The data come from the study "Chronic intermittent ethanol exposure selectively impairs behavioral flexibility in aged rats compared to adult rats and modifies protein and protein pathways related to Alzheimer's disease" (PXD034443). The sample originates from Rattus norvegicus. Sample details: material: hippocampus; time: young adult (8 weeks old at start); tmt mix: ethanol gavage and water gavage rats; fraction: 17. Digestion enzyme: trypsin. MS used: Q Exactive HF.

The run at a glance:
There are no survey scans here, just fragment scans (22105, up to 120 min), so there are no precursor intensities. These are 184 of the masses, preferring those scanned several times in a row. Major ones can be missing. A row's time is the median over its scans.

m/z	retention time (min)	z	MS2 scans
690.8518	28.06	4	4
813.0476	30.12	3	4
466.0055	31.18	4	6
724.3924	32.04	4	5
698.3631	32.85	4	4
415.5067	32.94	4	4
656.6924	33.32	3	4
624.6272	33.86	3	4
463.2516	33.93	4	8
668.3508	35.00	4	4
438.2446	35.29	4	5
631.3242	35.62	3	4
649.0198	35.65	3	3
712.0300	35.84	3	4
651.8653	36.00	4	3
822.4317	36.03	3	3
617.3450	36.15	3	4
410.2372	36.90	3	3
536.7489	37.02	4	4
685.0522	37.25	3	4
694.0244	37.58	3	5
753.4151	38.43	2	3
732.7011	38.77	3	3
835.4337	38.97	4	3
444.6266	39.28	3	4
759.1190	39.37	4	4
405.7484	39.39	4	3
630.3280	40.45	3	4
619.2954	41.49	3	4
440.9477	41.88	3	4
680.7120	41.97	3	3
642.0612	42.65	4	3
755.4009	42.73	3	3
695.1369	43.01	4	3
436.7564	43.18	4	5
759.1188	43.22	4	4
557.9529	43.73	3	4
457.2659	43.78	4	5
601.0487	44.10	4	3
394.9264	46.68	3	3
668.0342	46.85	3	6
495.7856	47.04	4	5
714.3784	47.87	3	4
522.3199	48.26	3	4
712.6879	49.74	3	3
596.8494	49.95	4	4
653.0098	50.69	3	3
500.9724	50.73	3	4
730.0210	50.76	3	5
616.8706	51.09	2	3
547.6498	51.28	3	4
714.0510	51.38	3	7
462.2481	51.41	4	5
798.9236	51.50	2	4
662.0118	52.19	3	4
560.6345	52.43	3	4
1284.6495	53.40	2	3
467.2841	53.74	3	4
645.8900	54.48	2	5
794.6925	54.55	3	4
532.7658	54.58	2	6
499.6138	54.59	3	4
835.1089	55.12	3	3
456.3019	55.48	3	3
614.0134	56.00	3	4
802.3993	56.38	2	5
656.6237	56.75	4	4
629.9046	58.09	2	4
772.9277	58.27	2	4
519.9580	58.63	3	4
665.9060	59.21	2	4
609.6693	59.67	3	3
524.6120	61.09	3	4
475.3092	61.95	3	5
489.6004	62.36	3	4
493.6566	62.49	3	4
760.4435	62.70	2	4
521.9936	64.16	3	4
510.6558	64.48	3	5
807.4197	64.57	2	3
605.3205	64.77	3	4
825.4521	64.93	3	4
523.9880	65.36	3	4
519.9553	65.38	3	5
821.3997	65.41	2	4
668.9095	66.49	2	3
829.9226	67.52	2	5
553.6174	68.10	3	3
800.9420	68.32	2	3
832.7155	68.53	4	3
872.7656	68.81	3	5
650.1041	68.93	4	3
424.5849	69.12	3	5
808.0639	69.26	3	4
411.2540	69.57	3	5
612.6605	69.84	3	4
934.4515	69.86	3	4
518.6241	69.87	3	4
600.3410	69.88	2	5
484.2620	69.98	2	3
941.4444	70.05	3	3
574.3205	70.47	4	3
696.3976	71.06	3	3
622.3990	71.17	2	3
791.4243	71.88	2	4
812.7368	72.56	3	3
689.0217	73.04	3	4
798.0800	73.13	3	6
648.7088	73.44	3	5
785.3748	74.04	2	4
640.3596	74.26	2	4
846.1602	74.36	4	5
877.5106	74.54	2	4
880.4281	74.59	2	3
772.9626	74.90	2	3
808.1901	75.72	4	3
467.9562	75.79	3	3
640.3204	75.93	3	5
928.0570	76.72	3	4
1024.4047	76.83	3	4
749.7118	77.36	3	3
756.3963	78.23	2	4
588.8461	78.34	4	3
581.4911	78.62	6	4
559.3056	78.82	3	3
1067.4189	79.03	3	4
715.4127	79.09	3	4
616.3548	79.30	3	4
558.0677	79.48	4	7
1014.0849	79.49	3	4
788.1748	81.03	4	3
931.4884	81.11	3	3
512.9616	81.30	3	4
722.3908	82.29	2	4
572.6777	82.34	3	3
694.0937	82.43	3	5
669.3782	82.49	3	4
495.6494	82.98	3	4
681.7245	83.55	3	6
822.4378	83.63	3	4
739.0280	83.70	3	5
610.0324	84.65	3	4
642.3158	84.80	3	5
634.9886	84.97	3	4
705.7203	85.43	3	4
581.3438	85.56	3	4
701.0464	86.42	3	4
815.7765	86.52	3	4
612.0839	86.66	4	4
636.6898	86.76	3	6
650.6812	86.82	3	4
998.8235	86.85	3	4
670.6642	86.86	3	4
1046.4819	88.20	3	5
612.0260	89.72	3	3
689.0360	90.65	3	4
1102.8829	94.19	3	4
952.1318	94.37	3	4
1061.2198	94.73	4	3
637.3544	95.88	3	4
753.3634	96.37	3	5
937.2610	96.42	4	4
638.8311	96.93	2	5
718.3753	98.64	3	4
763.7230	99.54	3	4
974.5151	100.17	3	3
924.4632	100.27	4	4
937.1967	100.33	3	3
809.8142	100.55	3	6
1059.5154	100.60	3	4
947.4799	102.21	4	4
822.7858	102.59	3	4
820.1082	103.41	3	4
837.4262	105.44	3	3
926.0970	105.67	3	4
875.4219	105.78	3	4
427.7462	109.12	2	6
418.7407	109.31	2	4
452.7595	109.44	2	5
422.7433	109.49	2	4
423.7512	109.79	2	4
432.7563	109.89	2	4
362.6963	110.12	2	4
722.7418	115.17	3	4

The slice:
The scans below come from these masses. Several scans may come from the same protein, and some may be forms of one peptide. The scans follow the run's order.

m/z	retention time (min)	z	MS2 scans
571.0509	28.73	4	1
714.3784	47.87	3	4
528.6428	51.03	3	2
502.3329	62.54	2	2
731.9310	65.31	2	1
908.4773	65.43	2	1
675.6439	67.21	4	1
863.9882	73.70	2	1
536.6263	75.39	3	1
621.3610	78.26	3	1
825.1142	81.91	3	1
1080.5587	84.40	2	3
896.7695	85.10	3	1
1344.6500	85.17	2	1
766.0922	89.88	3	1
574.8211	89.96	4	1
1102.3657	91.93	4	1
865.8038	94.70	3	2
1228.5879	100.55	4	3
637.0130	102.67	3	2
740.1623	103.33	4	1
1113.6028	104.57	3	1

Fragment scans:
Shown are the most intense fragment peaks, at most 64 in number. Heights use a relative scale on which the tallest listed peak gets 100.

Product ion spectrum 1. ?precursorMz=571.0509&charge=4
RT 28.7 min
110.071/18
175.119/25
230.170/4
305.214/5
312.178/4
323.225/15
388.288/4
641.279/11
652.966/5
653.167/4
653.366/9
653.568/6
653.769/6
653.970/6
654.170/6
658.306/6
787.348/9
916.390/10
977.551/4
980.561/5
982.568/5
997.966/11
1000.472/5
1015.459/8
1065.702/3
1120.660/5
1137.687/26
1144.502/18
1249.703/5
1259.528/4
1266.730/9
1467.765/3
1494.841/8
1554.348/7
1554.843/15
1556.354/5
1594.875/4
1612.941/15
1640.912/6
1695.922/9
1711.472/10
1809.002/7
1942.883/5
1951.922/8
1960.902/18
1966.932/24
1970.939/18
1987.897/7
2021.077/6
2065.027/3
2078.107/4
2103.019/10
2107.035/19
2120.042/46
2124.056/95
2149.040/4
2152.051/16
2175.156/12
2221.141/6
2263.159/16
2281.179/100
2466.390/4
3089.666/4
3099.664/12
Assigned peaks: 175.119 [y(1) +R], 312.178 [y(2) +H], 658.306 [y(4) +W[Dioxidation]Q], 787.348 [y(5) +E], 916.390 [y(6) +E], 1015.459 [y(7) +V], 1144.502 [y(8) +E], 1259.528 [y(9) +D], 1137.687 [b(4)], 1266.730 [b(5) +E], 1494.841 [b(7) +VE], 641.279 [y(4)-NH3], 1120.660 [b(4)-NH3], 1249.703 [b(5)-NH3], 2281.179 [precursor], 110.071 [imm. H], 305.214 [whole tag]
Best hit: [TMTpro]-RK[TMTpro]EDEVEEW[Dioxidation]QHR
Probability correct: 90%

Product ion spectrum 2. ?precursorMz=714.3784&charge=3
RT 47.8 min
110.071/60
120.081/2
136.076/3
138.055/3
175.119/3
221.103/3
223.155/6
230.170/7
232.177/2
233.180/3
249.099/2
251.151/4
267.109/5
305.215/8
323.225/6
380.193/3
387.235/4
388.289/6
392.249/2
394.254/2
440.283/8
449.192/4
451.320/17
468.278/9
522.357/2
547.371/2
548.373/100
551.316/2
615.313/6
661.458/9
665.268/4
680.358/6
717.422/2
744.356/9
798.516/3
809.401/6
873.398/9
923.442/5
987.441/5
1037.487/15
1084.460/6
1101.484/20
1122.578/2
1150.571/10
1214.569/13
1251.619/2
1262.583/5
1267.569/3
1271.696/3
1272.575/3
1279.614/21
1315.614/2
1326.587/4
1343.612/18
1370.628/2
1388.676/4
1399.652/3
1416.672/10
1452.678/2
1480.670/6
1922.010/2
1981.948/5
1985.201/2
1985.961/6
Assigned peaks: 451.320 [y(1) +K[TMTpro]], 548.373 [y(2) +P], 661.458 [y(3) +I], 798.516 [y(4) +H], 468.278 [b(1) +[TMTpro]-Y], 615.313 [b(2) +M[Oxidation]], 744.356 [b(3) +E], 873.398 [b(4) +E], 987.441 [b(5) +N], 1101.484 [b(6) +N], 1214.569 [b(7) +L], 1343.612 [b(8) +E], 1480.670 [b(9) +H], 551.316 [b(2)-CH4SO], 680.358 [b(3)-CH4SO], 809.401 [b(4)-CH4SO], 923.442 [b(5)-CH4SO], 1037.487 [b(6)-CH4SO], 1084.460 [b(6)-NH3], 1150.571 [b(7)-CH4SO], 1279.614 [b(8)-CH4SO], 1326.587 [b(8)-NH3], 1416.672 [b(9)-CH4SO], 440.283 [a(1)], 1315.614 [a(8)], 1452.678 [a(9)], 223.155 [internal-HI-CO], 249.099 [internal-EH-H2O], 251.151 [internal-HI], 267.109 [internal-EH], 380.193 [internal-LEH], 110.071 [imm. H], 136.076 [imm. Y], 305.215 [whole tag]
Best hit: [TMTpro]-YM[Oxidation]EENNLEHIPK[TMTpro]
Probability correct: 99%

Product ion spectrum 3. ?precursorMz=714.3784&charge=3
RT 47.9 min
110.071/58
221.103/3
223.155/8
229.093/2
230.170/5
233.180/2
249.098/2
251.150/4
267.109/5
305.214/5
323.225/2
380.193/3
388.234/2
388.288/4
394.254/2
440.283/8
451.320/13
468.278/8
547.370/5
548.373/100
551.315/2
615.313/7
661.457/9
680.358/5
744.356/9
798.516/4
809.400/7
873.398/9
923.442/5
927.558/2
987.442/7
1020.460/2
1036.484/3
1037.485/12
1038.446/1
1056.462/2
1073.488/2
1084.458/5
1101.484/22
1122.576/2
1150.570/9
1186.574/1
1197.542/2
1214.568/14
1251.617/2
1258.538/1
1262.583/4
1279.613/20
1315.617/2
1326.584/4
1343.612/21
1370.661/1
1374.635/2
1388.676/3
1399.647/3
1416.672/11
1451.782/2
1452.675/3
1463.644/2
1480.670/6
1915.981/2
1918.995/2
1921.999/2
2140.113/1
The same precursor as scan 2 and at about the same time. Recurring here: scan 2's b(6), b(7), b(8), b(9), y(1), y(2), y(3) and y(4).
Assigned peaks: 451.320 [y(1) +K[TMTpro]], 548.373 [y(2) +P], 661.457 [y(3) +I], 798.516 [y(4) +H], 927.558 [y(5) +E], 468.278 [b(1) +[TMTpro]-Y], 615.313 [b(2) +M[Oxidation]], 744.356 [b(3) +E], 873.398 [b(4) +E], 987.442 [b(5) +N], 1101.484 [b(6) +N], 1214.568 [b(7) +L], 1343.612 [b(8) +E], 1480.670 [b(9) +H], 551.315 [b(2)-CH4SO], 680.358 [b(3)-CH4SO], 809.400 [b(4)-CH4SO], 923.442 [b(5)-CH4SO], 1037.485 [b(6)-CH4SO], 1084.458 [b(6)-NH3], 1150.570 [b(7)-CH4SO], 1197.542 [b(7)-NH3], 1279.613 [b(8)-CH4SO], 1326.584 [b(8)-NH3], 1416.672 [b(9)-CH4SO], 1463.644 [b(9)-NH3], 440.283 [a(1)], 1073.488 [a(6)], 1186.574 [a(7)], 1315.617 [a(8)], 1452.675 [a(9)], 223.155 [internal-HI-CO], 229.093 [internal-NN], 249.098 [internal-EH-H2O], 251.150 [internal-HI], 267.109 [internal-EH], 380.193 [internal-LEH], 110.071 [imm. H], 305.214 [whole tag]
Best hit: [TMTpro]-YM[Oxidation]EENNLEHIPK[TMTpro]
Probability correct: 99%

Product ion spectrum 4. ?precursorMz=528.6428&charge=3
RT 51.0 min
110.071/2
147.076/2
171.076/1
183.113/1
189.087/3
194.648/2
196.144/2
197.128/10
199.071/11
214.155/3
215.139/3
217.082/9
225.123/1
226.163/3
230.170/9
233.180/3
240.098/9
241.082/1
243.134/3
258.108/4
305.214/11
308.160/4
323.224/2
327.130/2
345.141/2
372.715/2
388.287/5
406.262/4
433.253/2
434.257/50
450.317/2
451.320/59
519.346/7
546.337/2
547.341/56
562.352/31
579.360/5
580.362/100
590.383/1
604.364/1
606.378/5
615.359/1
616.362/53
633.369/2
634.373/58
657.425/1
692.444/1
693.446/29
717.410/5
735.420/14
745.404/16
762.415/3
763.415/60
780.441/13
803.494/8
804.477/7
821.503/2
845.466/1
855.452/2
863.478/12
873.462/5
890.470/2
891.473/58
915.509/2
Assigned peaks: 451.320 [y(1) +K[TMTpro]], 226.163 [y(1)++], 580.362 [y(2) +E], 693.446 [y(3) +I], 821.503 [y(4) +Q], 434.257 [b(1) +[TMTpro]-E], 547.341 [b(2) +L], 634.373 [b(3) +S], 763.415 [b(4) +E], 891.473 [b(5) +Q], 562.352 [y(2)-H2O], 803.494 [y(4)-H2O], 804.477 [y(4)-NH3], 616.362 [b(3)-H2O], 745.404 [b(4)-H2O], 873.462 [b(5)-H2O], 406.262 [a(1)], 519.346 [a(2)], 606.378 [a(3)], 735.420 [a(4)], 863.478 [a(5)], 189.087 [internal-SE-CO], 199.071 [internal-SE-H2O], 215.139 [internal-IE-CO], 217.082 [internal-SE], 225.123 [internal-IE-H2O], 240.098 [internal-EQ-H2O], 243.134 [internal-IE], 258.108 [internal-EQ], 327.130 [internal-SEQ-H2O], 345.141 [internal-SEQ], 305.214 [whole tag]
Best hit: [TMTpro]-ELSEQIEK[TMTpro]
Probability correct: 99%

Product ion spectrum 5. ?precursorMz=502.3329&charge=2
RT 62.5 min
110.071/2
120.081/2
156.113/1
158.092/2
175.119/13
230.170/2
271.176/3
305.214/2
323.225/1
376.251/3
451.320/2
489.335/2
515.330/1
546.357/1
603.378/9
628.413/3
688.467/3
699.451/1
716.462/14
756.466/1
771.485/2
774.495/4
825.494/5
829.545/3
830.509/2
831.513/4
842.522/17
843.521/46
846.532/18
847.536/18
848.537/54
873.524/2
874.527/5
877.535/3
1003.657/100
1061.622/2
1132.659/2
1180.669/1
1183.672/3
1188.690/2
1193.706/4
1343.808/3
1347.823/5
Assigned peaks: 175.119 [y(1) +R], 515.330 [y(5)], 628.413 [y(6) +L], 376.251 [b(1) +[TMTpro]-A], 489.335 [b(2) +L], 546.357 [b(3) +G], 603.378 [b(4) +G], 716.462 [b(5) +L], 829.545 [b(6) +L], 158.092 [y(1)-NH3], 271.176 [y(2)-NH3], 688.467 [a(5)], 1003.657 [precursor], 305.214 [whole tag]
Best hit: [TMTpro]-ALGGLLR
Probability correct: 90%

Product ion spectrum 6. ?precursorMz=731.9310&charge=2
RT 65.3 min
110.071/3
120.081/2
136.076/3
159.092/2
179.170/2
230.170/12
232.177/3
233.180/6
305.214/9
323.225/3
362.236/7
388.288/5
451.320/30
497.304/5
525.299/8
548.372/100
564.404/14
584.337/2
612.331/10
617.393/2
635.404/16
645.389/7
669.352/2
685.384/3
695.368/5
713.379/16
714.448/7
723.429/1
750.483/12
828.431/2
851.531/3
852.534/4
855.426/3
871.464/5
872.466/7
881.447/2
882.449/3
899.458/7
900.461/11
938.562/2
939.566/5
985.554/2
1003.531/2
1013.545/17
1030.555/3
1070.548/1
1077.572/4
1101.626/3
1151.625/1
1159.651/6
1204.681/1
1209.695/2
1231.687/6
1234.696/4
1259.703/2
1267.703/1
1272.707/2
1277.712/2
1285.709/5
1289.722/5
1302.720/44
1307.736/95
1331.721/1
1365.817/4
Assigned peaks: 451.320 [y(1) +K[TMTpro]], 564.404 [y(2) +L], 750.483 [y(3) +W], 851.531 [y(4) +T], 938.562 [y(5) +S], 1101.626 [y(6) +Y], 362.236 [b(1) +[TMTpro]-G], 525.299 [b(2) +Y], 612.331 [b(3) +S], 713.379 [b(4) +T], 899.458 [b(5) +W], 695.368 [b(4)-H2O], 881.447 [b(5)-H2O], 497.304 [a(2)], 584.337 [a(3)], 685.384 [a(4)], 871.464 [a(5)], 136.076 [imm. Y], 159.092 [imm. W], 305.214 [whole tag], 882.449 [b(5)-H2O isotope]
Best hit: [TMTpro]-GYSTWLK[TMTpro]
Probability correct: 99%

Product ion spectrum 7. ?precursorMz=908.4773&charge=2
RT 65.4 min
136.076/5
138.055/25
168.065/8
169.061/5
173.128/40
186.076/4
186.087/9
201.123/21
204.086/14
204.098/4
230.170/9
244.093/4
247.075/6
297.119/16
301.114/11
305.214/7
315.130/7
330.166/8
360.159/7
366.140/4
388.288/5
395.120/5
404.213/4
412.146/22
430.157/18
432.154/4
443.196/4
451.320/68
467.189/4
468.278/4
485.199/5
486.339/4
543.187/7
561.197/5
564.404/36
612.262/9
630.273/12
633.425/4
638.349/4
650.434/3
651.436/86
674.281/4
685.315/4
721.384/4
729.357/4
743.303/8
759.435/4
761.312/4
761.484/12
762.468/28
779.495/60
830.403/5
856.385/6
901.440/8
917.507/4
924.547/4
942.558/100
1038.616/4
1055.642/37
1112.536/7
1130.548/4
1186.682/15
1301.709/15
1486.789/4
Assigned peaks: 451.320 [y(1) +K[TMTpro]], 564.404 [y(2) +L], 651.436 [y(3) +S], 779.495 [y(4) +Q], 942.558 [y(5) +Y], 1055.642 [y(6) +L], 1186.682 [y(7) +M], 1301.709 [y(8) +D], 1486.789 [y(10) +GQ], 201.123 [b(2) +TV], 330.166 [b(3) +E], 630.273 [b(6) +GQD], 761.312 [b(7) +M], 633.425 [y(3)-H2O], 761.484 [y(4)-H2O], 762.468 [y(4)-NH3], 924.547 [y(5)-H2O], 1038.616 [y(6)-NH3], 612.262 [b(6)-H2O], 743.303 [b(7)-H2O], 856.385 [b(8)-H2O], 173.128 [a(2)], 186.087 [internal-GQ], 244.093 [internal-QD], 247.075 [internal-DM], 297.119 [internal-EGQ-H2O], 301.114 [internal-GQD], 315.130 [internal-EGQ], 360.159 [internal-DML], 430.157 [internal-EGQD], 432.154 [internal-GQDM], 136.076 [imm. Y], 305.214 [whole tag]
Best hit: TVEGQDMLYQSLK[TMTpro]
Probability correct: 99%

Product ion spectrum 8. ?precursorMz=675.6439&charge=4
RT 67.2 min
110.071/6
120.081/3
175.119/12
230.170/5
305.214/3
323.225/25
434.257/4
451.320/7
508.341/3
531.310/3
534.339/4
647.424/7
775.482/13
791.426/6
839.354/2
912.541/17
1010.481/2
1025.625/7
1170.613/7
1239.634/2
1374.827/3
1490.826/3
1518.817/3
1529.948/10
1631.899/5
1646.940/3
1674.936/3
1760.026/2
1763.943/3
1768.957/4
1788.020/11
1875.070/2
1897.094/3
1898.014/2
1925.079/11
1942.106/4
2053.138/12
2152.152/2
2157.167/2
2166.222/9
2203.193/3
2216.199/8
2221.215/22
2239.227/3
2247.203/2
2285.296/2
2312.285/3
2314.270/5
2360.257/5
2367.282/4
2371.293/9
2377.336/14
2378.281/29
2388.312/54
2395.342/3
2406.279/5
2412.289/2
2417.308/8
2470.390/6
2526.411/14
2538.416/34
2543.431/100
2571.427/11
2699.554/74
Assigned peaks: nothing assigned
Best hit: no reliable match

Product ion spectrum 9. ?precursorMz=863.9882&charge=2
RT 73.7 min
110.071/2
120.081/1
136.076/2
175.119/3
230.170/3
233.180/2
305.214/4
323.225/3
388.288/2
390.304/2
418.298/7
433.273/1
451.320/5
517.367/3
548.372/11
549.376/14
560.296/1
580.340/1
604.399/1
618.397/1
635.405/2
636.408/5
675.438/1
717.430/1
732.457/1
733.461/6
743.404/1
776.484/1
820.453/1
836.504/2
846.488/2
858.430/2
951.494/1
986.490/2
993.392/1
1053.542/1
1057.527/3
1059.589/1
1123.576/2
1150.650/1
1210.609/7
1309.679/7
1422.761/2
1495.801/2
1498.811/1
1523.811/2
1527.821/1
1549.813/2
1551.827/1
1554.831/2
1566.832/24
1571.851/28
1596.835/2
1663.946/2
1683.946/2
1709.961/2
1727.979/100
Assigned peaks: 175.119 [y(1) +R], 820.453 [y(8)], 951.494 [y(9) +M], 1123.576 [y(11) +AT], 1210.609 [y(12) +S], 1309.679 [y(13) +V], 418.298 [b(1) +[TMTpro]-L], 517.367 [b(2) +V], 604.399 [b(3) +S], 675.438 [b(4) +A], 776.484 [b(5) +T], 1150.650 [b(9)], 390.304 [a(1)], 305.214 [whole tag]
Best hit: [TMTpro]-LVSATMSGVTTSLR
Probability correct: 90%

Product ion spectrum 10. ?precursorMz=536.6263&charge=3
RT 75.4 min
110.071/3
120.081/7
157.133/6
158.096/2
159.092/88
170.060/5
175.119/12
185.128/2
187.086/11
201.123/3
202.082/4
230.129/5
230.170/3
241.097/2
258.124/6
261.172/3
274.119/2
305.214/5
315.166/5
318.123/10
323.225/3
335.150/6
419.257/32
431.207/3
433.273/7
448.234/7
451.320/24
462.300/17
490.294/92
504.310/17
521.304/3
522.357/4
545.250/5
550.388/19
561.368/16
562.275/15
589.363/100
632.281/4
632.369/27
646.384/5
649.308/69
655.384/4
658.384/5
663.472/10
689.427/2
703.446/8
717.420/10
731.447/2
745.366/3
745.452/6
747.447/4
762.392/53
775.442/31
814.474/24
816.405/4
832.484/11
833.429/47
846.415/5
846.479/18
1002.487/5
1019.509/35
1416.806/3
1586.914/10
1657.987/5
Assigned peaks: 175.119 [y(1) +R], 335.150 [y(2) +C[Carbamidomethyl]], 448.234 [y(3) +L], 562.275 [y(4) +N], 649.308 [y(5) +S], 762.392 [y(6) +L], 833.429 [y(7) +A], 1019.509 [y(8) +W], 419.257 [b(1) +[TMTpro]-N], 490.294 [b(2) +A], 589.363 [b(3) +V], 775.442 [b(4) +W], 846.479 [b(5) +A], 318.123 [y(2)-NH3], 431.207 [y(3)-NH3], 545.250 [y(4)-NH3], 632.281 [y(5)-NH3], 745.366 [y(6)-NH3], 816.405 [y(7)-NH3], 1002.487 [y(8)-NH3], 462.300 [a(2)], 561.368 [a(3)], 747.447 [a(4)], 157.133 [internal-AL-CO], 185.128 [internal-AL], 201.123 [internal-LS], 202.082 [internal-SN], 230.129 [internal-WA-CO], 258.124 [internal-WA], 315.166 [internal-LSN], 159.092 [imm. W], 305.214 [whole tag]
Best hit: [TMTpro]-NAVWALSNLC[Carbamidomethyl]R
Probability correct: 99%

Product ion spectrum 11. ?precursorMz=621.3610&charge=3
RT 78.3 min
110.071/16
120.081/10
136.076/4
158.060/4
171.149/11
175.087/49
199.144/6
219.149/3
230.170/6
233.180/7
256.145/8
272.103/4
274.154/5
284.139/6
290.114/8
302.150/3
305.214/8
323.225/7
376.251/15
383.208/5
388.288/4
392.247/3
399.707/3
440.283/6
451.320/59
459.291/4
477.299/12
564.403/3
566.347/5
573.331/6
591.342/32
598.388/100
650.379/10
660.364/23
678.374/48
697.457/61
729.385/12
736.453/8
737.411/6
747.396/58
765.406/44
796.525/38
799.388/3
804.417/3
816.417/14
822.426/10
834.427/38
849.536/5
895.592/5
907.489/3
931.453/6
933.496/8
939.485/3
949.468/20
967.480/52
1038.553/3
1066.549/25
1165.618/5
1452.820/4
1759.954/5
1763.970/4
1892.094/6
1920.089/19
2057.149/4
Assigned peaks: 451.320 [y(1) +K[TMTpro]], 598.388 [y(2) +F], 697.457 [y(3) +V], 796.525 [y(4) +V], 895.592 [y(5) +V], 376.251 [b(1) +[TMTpro]-A], 477.299 [b(2) +T], 591.342 [b(3) +N], 678.374 [b(4) +S], 765.406 [b(5) +S], 967.480 [b(6) +W[Oxidation]], 1066.549 [b(7) +V], 1165.618 [b(8) +V], 459.291 [b(2)-H2O], 573.331 [b(3)-H2O], 660.364 [b(4)-H2O], 747.396 [b(5)-H2O], 949.468 [b(6)-H2O], 650.379 [a(4)], 737.411 [a(5)], 939.485 [a(6)], 1038.553 [a(7)], 171.149 [internal-VV-CO], 199.144 [internal-VV], 272.103 [internal-SW[Oxidation]-H2O], 274.154 [internal-W[Oxidation]V-CO], 290.114 [internal-SW[Oxidation]], 302.150 [internal-W[Oxidation]V], 120.081 [imm. F], 305.214 [whole tag]
Best hit: [TMTpro]-ATNSSW[Oxidation]VVVFK[TMTpro]
Probability correct: 90%

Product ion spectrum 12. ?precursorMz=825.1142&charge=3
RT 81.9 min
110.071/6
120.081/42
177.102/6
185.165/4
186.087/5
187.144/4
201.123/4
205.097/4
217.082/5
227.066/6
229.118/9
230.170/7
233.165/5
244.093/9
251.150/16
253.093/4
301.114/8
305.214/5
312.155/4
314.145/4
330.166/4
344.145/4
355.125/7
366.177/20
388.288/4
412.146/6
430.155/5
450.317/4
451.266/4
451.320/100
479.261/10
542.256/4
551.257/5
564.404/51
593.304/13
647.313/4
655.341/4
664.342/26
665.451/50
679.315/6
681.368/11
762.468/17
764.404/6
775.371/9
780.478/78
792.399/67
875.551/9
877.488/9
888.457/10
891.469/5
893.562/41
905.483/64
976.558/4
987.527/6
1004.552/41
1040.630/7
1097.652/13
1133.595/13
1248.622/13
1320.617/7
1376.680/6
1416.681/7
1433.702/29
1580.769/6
Assigned peaks: 451.320 [y(1) +K[TMTpro]], 564.404 [y(2) +L], 665.451 [y(3) +T], 780.478 [y(4) +D], 893.562 [y(5) +L], 1040.630 [y(6) +F], 1097.652 [y(7) +G], 251.150 [b(2) +LH], 366.177 [b(3) +D], 479.261 [b(4) +I], 593.304 [b(5) +N], 664.342 [b(6) +A], 792.399 [b(7) +Q], 905.483 [b(8) +L], 1004.552 [b(9) +V], 1133.595 [b(10) +E], 1248.622 [b(11) +D], 1376.680 [b(12) +Q], 1433.702 [b(13) +G], 1580.769 [b(14) +F], 762.468 [y(4)-H2O], 875.551 [y(5)-H2O], 647.313 [b(6)-NH3], 775.371 [b(7)-NH3], 888.457 [b(8)-NH3], 987.527 [b(9)-NH3], 1416.681 [b(13)-NH3], 451.266 [a(4)], 764.404 [a(7)], 877.488 [a(8)], 976.558 [a(9)], 177.102 [internal-GF-CO], 186.087 [internal-NA], 201.123 [internal-DI-CO], 205.097 [internal-GF], 217.082 [internal-DT], 229.118 [internal-DI], 244.093 [internal-DQ], 253.093 [internal-HD], 301.114 [internal-DQG], 312.155 [internal-LDT-H2O], 314.145 [internal-NAQ], 330.166 [internal-LDT], 344.145 [internal-VED], 430.155 [internal-EDQG], 110.071 [imm. H], 120.081 [imm. F], 305.214 [whole tag]
Best hit: LHDINAQLVEDQGFLDTLK[TMTpro]
Probability correct: 99%

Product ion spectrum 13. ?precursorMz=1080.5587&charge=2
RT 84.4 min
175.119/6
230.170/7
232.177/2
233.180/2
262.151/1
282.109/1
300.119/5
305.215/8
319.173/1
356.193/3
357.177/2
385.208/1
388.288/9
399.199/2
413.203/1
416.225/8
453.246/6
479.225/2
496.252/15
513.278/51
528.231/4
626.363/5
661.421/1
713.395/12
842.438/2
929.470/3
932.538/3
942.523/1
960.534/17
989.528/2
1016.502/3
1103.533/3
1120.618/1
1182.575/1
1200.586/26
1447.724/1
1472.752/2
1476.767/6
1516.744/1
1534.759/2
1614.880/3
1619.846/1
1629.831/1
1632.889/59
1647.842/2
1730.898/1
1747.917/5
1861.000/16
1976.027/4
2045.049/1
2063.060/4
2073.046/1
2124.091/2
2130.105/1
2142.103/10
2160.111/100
Assigned peaks: nothing assigned
Best hit: none found

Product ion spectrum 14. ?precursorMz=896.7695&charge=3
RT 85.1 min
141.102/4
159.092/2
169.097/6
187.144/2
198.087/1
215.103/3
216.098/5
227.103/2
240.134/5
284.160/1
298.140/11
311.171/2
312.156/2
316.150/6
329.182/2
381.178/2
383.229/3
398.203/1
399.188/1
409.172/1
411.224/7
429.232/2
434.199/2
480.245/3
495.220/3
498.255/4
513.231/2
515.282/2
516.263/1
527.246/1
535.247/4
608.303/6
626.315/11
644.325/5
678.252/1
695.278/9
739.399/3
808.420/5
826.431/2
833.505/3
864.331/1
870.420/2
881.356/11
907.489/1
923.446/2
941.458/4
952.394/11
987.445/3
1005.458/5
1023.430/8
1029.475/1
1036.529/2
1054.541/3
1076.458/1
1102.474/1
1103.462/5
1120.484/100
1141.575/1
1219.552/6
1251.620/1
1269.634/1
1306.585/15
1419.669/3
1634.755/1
Assigned peaks: 434.199 [y(4)], 535.247 [y(5) +T], 695.278 [y(6) +C[Carbamidomethyl]], 881.356 [y(7) +W], 952.394 [y(8) +A], 1023.430 [y(9) +A], 1120.484 [y(10) +P], 1219.552 [y(11) +V], 1306.585 [y(12) +S], 1419.669 [y(13) +I], 1634.755 [y(15) +SQ], 215.103 [b(2) +VD], 316.150 [b(3) +T], 429.232 [b(4) +L], 516.263 [b(5) +S], 644.325 [b(6) +Q], 870.420 [b(8) +PE], 941.458 [b(9) +A], 1054.541 [b(10) +L], 1141.575 [b(11) +S], 1269.634 [b(12) +Q], 678.252 [y(6)-NH3], 864.331 [y(7)-NH3], 1102.474 [y(10)-H2O], 1103.462 [y(10)-NH3], 298.140 [b(3)-H2O], 411.224 [b(4)-H2O], 498.255 [b(5)-H2O], 626.315 [b(6)-H2O], 923.446 [b(9)-H2O], 1036.529 [b(10)-H2O], 1251.620 [b(12)-H2O], 141.102 [internal-PA-CO], 169.097 [internal-PA], 198.087 [internal-SQ-H2O], 216.098 [internal-SQ], 227.103 [internal-PE], 240.134 [internal-PAA], 284.160 [internal-SVP], 311.171 [internal-LSQ-H2O], 329.182 [internal-LSQ], 159.092 [imm. W]
Best hit: VDTLSQPEALSQISVPAAWC[Carbamidomethyl]TSGRD
Probability correct: 99%

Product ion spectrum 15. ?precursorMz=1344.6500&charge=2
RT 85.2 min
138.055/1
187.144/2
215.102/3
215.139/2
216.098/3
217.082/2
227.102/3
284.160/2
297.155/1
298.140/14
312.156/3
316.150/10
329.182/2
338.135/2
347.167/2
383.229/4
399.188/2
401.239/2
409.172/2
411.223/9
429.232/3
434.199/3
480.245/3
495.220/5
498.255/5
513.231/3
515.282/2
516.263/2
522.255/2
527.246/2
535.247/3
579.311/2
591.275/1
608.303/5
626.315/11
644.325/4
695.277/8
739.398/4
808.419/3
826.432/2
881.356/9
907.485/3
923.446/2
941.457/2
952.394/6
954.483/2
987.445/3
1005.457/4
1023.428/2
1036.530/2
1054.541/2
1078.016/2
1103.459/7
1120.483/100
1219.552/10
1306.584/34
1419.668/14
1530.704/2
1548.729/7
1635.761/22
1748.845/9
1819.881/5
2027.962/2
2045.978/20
The same neutral mass as scan 14, at another charge and at about the same time. The peaks in common include that scan's y(6), y(7), y(8), y(9), y(10), y(11), y(12) and y(13).
Assigned peaks: 347.167 [y(3) +GRD], 434.199 [y(4) +S], 535.247 [y(5) +T], 695.277 [y(6) +C[Carbamidomethyl]], 881.356 [y(7) +W], 952.394 [y(8) +A], 1023.428 [y(9) +A], 1120.483 [y(10) +P], 1219.552 [y(11) +V], 1306.584 [y(12) +S], 1419.668 [y(13) +I], 215.102 [b(2) +VD], 316.150 [b(3) +T], 429.232 [b(4) +L], 516.263 [b(5) +S], 644.325 [b(6) +Q], 941.457 [b(9) +PEA], 1054.541 [b(10) +L], 1103.459 [y(10)-NH3], 1530.704 [y(14)-NH3], 2027.962 [y(19)-NH3], 1078.016 [y(20)-H2O++], 298.140 [b(3)-H2O], 411.223 [b(4)-H2O], 498.255 [b(5)-H2O], 626.315 [b(6)-H2O], 923.446 [b(9)-H2O], 1036.530 [b(10)-H2O], 401.239 [a(4)], 187.144 [internal-TL-CO], 215.139 [internal-TL], 216.098 [internal-SQ], 217.082 [internal-DT], 227.102 [internal-PE], 284.160 [internal-SVP], 329.182 [internal-LSQ]
Best hit: VDTLSQPEALSQISVPAAWC[Carbamidomethyl]TSGRD
Probability correct: 99%

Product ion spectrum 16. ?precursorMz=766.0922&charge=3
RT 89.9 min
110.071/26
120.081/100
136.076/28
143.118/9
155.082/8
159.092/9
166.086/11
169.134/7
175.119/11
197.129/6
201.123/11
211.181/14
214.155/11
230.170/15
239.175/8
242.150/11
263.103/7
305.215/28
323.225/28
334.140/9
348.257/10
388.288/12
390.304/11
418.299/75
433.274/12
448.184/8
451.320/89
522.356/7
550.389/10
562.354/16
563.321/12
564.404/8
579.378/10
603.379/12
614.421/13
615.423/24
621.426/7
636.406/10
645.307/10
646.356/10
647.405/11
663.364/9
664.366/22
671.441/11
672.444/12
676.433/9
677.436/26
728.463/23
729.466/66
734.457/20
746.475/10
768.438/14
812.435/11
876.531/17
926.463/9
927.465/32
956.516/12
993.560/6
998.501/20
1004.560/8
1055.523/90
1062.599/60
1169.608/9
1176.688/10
Assigned peaks: 451.320 [y(1) +K[TMTpro]], 579.378 [y(2) +Q], 676.433 [y(3) +P], 418.299 [b(1) +[TMTpro]-L], 614.421 [b(3) +PV], 671.441 [b(4) +G], 728.463 [b(5) +G], 562.354 [y(2)-NH3], 390.304 [a(1)], 334.140 [internal-FAD], 120.081 [imm. F], 305.215 [whole tag]
Best hit: [TMTpro]-LPVGGFADLMGSNGPQK[TMTpro]
Probability correct: 90%

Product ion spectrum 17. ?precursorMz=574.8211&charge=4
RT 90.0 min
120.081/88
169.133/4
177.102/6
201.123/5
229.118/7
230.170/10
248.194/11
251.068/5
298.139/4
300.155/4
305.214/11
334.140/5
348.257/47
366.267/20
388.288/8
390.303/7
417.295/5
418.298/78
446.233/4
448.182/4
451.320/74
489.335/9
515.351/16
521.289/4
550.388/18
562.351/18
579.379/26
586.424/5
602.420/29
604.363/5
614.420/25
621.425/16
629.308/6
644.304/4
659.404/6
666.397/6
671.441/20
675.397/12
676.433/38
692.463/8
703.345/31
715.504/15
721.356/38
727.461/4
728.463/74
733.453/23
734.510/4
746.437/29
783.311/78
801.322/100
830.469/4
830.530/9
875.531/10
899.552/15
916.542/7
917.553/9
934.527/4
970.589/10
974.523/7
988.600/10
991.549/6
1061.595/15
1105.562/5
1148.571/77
Same neutral mass as scan 16, in a different charge state and at about the same time. Recurring here: that scan's b(1), b(3), b(4), b(5), y(1), y(2) and y(3).
Assigned peaks: 451.320 [y(1) +K[TMTpro]], 579.379 [y(2) +Q], 676.433 [y(3) +P], 733.453 [y(4) +G], 934.527 [y(6) +SN], 991.549 [y(7) +G], 446.233 [y(15)++++], 418.298 [b(1) +[TMTpro]-L], 515.351 [b(2) +P], 614.420 [b(3) +V], 671.441 [b(4) +G], 728.463 [b(5) +G], 875.531 [b(6) +F], 1061.595 [b(8) +AD], 562.351 [y(2)-NH3], 659.404 [y(3)-NH3], 830.469 [y(5)-NH3], 974.523 [y(7)-NH3], 1105.562 [y(8)-NH3], 390.303 [a(1)], 586.424 [a(3)], 201.123 [internal-DL-CO], 229.118 [internal-DL], 300.155 [internal-ADL], 334.140 [internal-FAD], 120.081 [imm. F], 305.214 [whole tag]
Best hit: [TMTpro]-LPVGGFADLMGSNGPQK[TMTpro]
Probability correct: 99%
Probable second peptide in the scan: [TMTpro]-DAIAALGLLQK[TMTpro]/3 at m/z 574.37, with 604.363 [b(3)], 675.397 [b(4)], 692.463 [y(3)], 746.437 [b(5)], 916.542 [b(7)]

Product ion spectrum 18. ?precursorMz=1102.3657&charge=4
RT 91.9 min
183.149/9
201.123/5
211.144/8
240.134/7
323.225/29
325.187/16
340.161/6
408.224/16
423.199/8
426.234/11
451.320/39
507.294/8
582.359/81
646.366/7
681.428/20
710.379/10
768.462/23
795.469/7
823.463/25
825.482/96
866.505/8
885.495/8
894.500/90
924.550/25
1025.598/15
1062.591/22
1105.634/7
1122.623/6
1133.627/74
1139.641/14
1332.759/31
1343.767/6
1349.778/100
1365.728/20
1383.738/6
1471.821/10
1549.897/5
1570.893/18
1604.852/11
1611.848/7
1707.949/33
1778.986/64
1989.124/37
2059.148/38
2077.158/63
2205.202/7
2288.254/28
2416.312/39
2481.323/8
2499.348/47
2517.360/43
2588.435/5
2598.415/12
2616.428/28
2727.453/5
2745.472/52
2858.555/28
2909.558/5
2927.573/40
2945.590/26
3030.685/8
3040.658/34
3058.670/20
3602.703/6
Assigned peaks: 451.320 [y(1) +K[TMTpro]], 582.359 [y(2) +M], 681.428 [y(3) +V], 768.462 [y(4) +S], 825.482 [y(5) +G], 924.550 [y(6) +V], 1025.598 [y(7) +T], 1139.641 [y(8) +N], 1349.778 [y(10) +PL], 1549.897 [y(12) +SL], 710.379 [b(4)], 823.463 [b(5) +L], 894.500 [b(6) +A], 1062.591 [b(8) +PA], 1133.627 [b(9) +A], 1343.767 [b(11) +PL], 1471.821 [b(12) +Q], 1570.893 [b(13) +V], 1707.949 [b(14) +H], 1778.986 [b(15) +A], 1989.124 [b(17) +PL], 1122.623 [y(8)-NH3], 1332.759 [y(10)-NH3], 2499.348 [b(22)-NH3], 2598.415 [b(23)-NH3], 2727.453 [b(24)-NH3], 2927.573 [b(26)-NH3], 3040.658 [b(27)-NH3], 795.469 [a(5)], 866.505 [a(6)], 1105.634 [a(9)], 183.149 [internal-PL-CO], 201.123 [internal-LS], 211.144 [internal-PL], 240.134 [internal-APA], 325.187 [internal-PLN], 340.161 [internal-PNQ], 426.234 [internal-PLNT], 646.366 [internal-PLQVHA]
Best hit: [TMTpro]-NSFGLAPAAPLQVHAPLSPNQTVEISLPLNTVGSVMK[TMTpro]
Probability correct: 99%

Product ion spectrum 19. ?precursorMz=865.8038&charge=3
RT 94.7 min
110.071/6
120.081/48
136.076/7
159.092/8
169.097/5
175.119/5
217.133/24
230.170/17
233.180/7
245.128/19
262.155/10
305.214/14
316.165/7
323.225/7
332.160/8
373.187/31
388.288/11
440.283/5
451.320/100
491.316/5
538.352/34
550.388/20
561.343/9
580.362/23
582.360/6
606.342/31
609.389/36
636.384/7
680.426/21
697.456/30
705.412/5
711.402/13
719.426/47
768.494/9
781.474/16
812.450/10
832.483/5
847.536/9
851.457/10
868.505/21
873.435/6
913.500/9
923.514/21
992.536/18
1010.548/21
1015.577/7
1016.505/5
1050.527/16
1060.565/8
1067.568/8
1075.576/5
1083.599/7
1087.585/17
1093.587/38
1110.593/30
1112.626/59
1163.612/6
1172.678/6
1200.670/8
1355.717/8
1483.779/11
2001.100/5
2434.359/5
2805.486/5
Assigned peaks: 451.320 [y(1) +K[TMTpro]], 538.352 [y(2) +S], 609.389 [y(3) +A], 680.426 [y(4) +A], 781.474 [y(5) +T], 868.505 [y(6) +S], 1015.577 [y(7) +F], 1112.626 [y(8) +P], 491.316 [b(2) +[TMTpro]-SV], 606.342 [b(3) +D], 719.426 [b(4) +I], 923.514 [b(6) +FG], 1010.548 [b(7) +S], 1355.717 [b(10) +TPF], 1483.779 [b(11) +Q], 992.536 [b(7)-H2O], 1093.587 [b(8)-H2O], 217.133 [internal-PF-CO], 245.128 [internal-PF], 332.160 [internal-PFS], 373.187 [internal-PFQ], 120.081 [imm. F], 305.214 [whole tag]
Best hit: [TMTpro]-SVDIFGSTPFQPFSTAASK[TMTpro]
Probability correct: 99%

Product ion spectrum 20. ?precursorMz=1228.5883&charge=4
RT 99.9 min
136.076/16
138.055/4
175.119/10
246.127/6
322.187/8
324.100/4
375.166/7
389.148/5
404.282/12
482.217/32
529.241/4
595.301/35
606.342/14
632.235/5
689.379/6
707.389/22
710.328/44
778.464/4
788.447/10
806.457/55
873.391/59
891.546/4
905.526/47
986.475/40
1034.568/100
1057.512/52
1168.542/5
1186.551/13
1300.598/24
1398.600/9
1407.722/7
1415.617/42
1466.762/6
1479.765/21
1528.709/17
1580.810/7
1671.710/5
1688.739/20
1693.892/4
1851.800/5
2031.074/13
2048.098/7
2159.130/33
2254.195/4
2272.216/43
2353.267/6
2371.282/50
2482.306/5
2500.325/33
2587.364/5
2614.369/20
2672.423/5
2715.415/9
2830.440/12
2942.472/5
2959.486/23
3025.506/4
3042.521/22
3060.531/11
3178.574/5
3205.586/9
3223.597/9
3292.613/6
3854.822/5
Assigned peaks: 175.119 [y(1) +R], 322.187 [y(2) +F], 482.217 [y(3) +C[Carbamidomethyl]], 595.301 [y(4) +I], 710.328 [y(5) +D], 873.391 [y(6) +Y], 986.475 [y(7) +L], 1057.512 [y(8) +A], 1186.551 [y(9) +E], 1300.598 [y(10) +N], 1415.617 [y(11) +D], 1528.709 [y(12) +I], 1688.739 [y(13) +C[Carbamidomethyl]], 1851.800 [y(14) +Y], 1168.542 [y(29)+++], 404.282 [b(1) +[TMTpro]-V], 606.342 [b(3) +SD], 707.389 [b(4) +T], 806.457 [b(5) +V], 905.526 [b(6) +V], 1034.568 [b(7) +E], 1479.765 [b(11)], 1580.810 [b(12) +T], 1693.892 [b(13) +L], 2031.074 [b(16) +SIH], 2159.130 [b(17) +Q], 2272.216 [b(18) +L], 2371.282 [b(19) +V], 2500.325 [b(20) +E], 2614.369 [b(21) +N], 2715.415 [b(22) +T], 2830.440 [b(23) +D], 2959.486 [b(24) +E], 3060.531 [b(25) +T], 3223.597 [b(26) +Y], 3854.822 [b(31)], 1398.600 [y(11)-NH3], 1671.710 [y(13)-NH3], 689.379 [b(4)-H2O], 788.447 [b(5)-H2O], 2254.195 [b(18)-H2O], 2353.267 [b(19)-H2O], 2482.306 [b(20)-H2O], 2942.472 [b(24)-NH3], 3042.521 [b(25)-H2O], 3205.586 [b(26)-H2O], 778.464 [a(5)], 324.100 [internal-YC[Carbamidomethyl]], 375.166 [internal-PYN], 389.148 [internal-C[Carbamidomethyl]ID], 136.076 [imm. Y]
Best hit: [TMTpro]-VSDTVVEPYNATLSIHQLVENTDETYC[Carbamidomethyl]IDNEALYDIC[Carbamidomethyl]FR
Probability correct: 99%

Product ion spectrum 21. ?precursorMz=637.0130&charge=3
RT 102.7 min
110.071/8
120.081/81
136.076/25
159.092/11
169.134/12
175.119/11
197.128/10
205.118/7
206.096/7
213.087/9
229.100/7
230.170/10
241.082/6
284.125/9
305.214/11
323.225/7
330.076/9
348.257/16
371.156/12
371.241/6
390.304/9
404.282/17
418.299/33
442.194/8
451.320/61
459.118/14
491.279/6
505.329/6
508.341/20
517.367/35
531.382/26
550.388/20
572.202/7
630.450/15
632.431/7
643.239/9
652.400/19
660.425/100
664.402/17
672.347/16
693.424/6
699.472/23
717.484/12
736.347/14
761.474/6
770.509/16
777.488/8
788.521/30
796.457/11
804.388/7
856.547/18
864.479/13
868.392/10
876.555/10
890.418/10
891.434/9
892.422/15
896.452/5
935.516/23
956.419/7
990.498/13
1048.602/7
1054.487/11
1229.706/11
Assigned peaks: 175.119 [y(1) +R], 736.347 [y(5)], 418.299 [b(1) +[TMTpro]-L], 531.382 [b(2) +L], 660.425 [b(3) +E], 856.547 [b(5) +PV], 371.241 [y(3)-CH4SO], 672.347 [y(5)-CH4SO], 890.418 [y(7)-CH4SO], 390.304 [a(1)], 632.431 [a(3)], 159.092 [imm. W], 305.214 [whole tag]
Best hit: [TMTpro]-LLEPVVSMWDM[Oxidation]LR
Probability correct: 95%

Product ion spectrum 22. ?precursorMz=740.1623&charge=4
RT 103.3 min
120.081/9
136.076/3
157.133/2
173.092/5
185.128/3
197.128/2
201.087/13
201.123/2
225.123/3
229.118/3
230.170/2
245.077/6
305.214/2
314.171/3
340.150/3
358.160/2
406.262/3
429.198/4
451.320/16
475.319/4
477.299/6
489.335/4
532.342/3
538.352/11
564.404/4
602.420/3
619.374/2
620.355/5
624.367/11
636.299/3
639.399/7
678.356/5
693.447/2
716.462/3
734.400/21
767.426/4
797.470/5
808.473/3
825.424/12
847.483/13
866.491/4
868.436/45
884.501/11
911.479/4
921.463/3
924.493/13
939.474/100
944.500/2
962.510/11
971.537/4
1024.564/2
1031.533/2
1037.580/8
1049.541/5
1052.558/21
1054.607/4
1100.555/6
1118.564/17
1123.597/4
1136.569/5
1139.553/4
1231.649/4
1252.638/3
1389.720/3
Assigned peaks: 451.320 [y(1) +K[TMTpro]], 538.352 [y(2) +S], 639.399 [y(3) +T], 797.470 [y(5) +GT], 884.501 [y(6) +S], 1054.607 [y(8) +GI], 475.319 [b(2) +[TMTpro]-GL], 532.342 [b(3) +G], 619.374 [b(4) +S], 734.400 [b(5) +D], 847.483 [b(6) +L], 962.510 [b(7) +D], 1049.541 [b(8) +S], 1136.569 [b(9) +S], 866.491 [y(6)-H2O], 1037.580 [y(8)-NH3], 944.500 [b(7)-H2O], 1031.533 [b(8)-H2O], 1118.564 [b(9)-H2O], 1231.649 [b(10)-H2O], 1389.720 [b(12)-H2O], 305.214 [whole tag]
Best hit: [TMTpro]-GLGSDLDSSLASLVGNLGISGTTSK[TMTpro]
Probability correct: 99%
Probable second peptide in the scan: [TMTpro]-GMGGAFVLVLYDEIK[TMTpro]/3 at m/z 740.76, with 564.404 [y(2)], 678.356 [b(5)], 693.447 [y(3)], 808.473 [y(4)], 825.424 [b(6)], 924.493 [b(7)], 971.537 [y(5)]

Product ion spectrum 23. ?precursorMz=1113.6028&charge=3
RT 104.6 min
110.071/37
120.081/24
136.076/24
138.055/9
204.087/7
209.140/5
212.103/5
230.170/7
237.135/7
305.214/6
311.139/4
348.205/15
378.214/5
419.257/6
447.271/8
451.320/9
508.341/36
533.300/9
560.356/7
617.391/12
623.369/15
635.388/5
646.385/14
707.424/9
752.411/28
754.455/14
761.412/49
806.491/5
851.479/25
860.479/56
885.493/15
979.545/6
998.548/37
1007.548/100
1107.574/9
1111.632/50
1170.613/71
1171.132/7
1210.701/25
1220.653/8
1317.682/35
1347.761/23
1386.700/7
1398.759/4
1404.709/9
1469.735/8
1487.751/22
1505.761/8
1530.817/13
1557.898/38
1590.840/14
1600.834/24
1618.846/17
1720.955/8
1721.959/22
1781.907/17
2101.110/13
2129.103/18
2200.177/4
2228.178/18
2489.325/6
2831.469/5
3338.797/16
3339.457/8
Assigned peaks: 451.320 [y(1) +K[TMTpro]], 508.341 [y(2) +G], 623.369 [y(3) +D], 752.411 [y(4) +E], 851.479 [y(5) +V], 998.548 [y(6) +F], 1111.632 [y(7) +L], 1210.701 [y(8) +V], 1347.761 [y(9) +H], 1557.898 [y(11) +PL], 1720.955 [y(12) +Y], 419.257 [b(1) +[TMTpro]-N], 533.300 [b(2) +N], 646.385 [b(3) +I], 761.412 [b(4) +D], 860.479 [b(5) +V], 1007.548 [b(6) +F], 1170.613 [b(7) +Y], 1317.682 [b(8) +F], 1404.709 [b(9) +S], 1505.761 [b(10) +T], 1618.846 [b(11) +L], 1781.907 [b(12) +Y], 2129.103 [b(15) +PLH], 2228.178 [b(16) +V], 1171.132 [b(17)++ +L], 2831.469 [b(21)], 1386.700 [b(9)-H2O], 1487.751 [b(10)-H2O], 1600.834 [b(11)-H2O], 1590.840 [a(11)], 2101.110 [a(15)], 2200.177 [a(16)], 3338.797 [precursor], 209.140 [internal-HV-CO], 237.135 [internal-HV], 311.139 [internal-FY], 348.205 [internal-PLH], 447.271 [internal-PLHV], 560.356 [internal-PLHVL], 707.424 [internal-PLHVLF], 110.071 [imm. H], 120.081 [imm. F], 136.076 [imm. Y], 305.214 [whole tag]
Best hit: [TMTpro]-NNIDVFYFSTLYPLHVLFVEDGK[TMTpro]
Probability correct: 99%

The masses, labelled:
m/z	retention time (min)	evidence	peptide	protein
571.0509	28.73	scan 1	[TMTpro]-RK[TMTpro]EDEVEEW[Dioxidation]QHR	Ezr
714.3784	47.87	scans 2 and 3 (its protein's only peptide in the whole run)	[TMTpro]-YM[Oxidation]EENNLEHIPK[TMTpro]	Osbpl6 (rests on one peptide)
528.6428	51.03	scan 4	[TMTpro]-ELSEQIEK[TMTpro]	Ezr
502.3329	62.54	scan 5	[TMTpro]-ALGGLLR	Necab2
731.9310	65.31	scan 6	[TMTpro]-GYSTWLK[TMTpro]	a variant or close relative of Ezr
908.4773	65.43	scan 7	TVEGQDMLYQSLK[TMTpro]	Ap1b1
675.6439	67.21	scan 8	unassigned	-
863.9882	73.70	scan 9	[TMTpro]-LVSATMSGVTTSLR	Tubb3
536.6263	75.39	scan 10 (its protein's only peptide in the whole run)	[TMTpro]-NAVWALSNLC[Carbamidomethyl]R	Kpna1 (or a close relative) (rests on one peptide)
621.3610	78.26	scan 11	[TMTpro]-ATNSSW[Oxidation]VVVFK[TMTpro]	Snap91
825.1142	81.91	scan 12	LHDINAQLVEDQGFLDTLK[TMTpro]	Ap1b1
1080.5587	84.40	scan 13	unassigned	-
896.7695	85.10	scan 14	VDTLSQPEALSQISVPAAWC[Carbamidomethyl]TSGRD	Necab2
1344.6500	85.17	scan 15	VDTLSQPEALSQISVPAAWC[Carbamidomethyl]TSGRD	Necab2
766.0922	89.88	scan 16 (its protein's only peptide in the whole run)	[TMTpro]-LPVGGFADLMGSNGPQK[TMTpro]	Itch (rests on one peptide)
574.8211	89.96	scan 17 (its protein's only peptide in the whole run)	[TMTpro]-LPVGGFADLMGSNGPQK[TMTpro]	Itch (rests on one peptide)
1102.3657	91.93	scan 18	[TMTpro]-NSFGLAPAAPLQVHAPLSPNQTVEISLPLNTVGSVMK[TMTpro]	Ap1b1
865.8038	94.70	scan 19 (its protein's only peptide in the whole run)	[TMTpro]-SVDIFGSTPFQPFSTAASK[TMTpro]	Bmp2k (rests on one peptide)
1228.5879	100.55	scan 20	[TMTpro]-VSDTVVEPYNATLSIHQLVENTDETYC[Carbamidomethyl]IDNEALYDIC[Carbamidomethyl]FR	Tubb3
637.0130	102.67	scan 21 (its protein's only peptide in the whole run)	[TMTpro]-LLEPVVSMWDM[Oxidation]LR	Vps4b (rests on one peptide)
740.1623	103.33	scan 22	[TMTpro]-GLGSDLDSSLASLVGNLGISGTTSK[TMTpro]	Snap91
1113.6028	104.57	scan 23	[TMTpro]-NNIDVFYFSTLYPLHVLFVEDGK[TMTpro]	Ap1b1

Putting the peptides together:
- Scans 1, 4 and 6: 3 peptides of Ezrin (Ezr, P31977) or of its close relatives.
- Scans 5, 14 and 15: 2 peptides of N-terminal EF-hand calcium-binding protein 2 (Necab2, F1LQY6). These scans cover residues 26-32 and 365-389 of its 389 residues.
- Scans 7, 12, 18 and 23: 4 peptides of AP-1 complex subunit beta-1 (Ap1b1, P52303). These scans cover residues 148-166, 772-808, 821-843 and 892-904 of its 949 residues.
- Scans 9 and 20: 2 peptides of Tubulin beta-3 chain (Tubb3, Q4QRB4). These scans cover residues 175-213 and 228-241 of its 450 residues.
- Scans 11 and 22: 2 peptides of Clathrin coat assembly protein AP180 (Snap91, Q05140). These scans cover residues 67-77 and 764-788 of its 915 residues.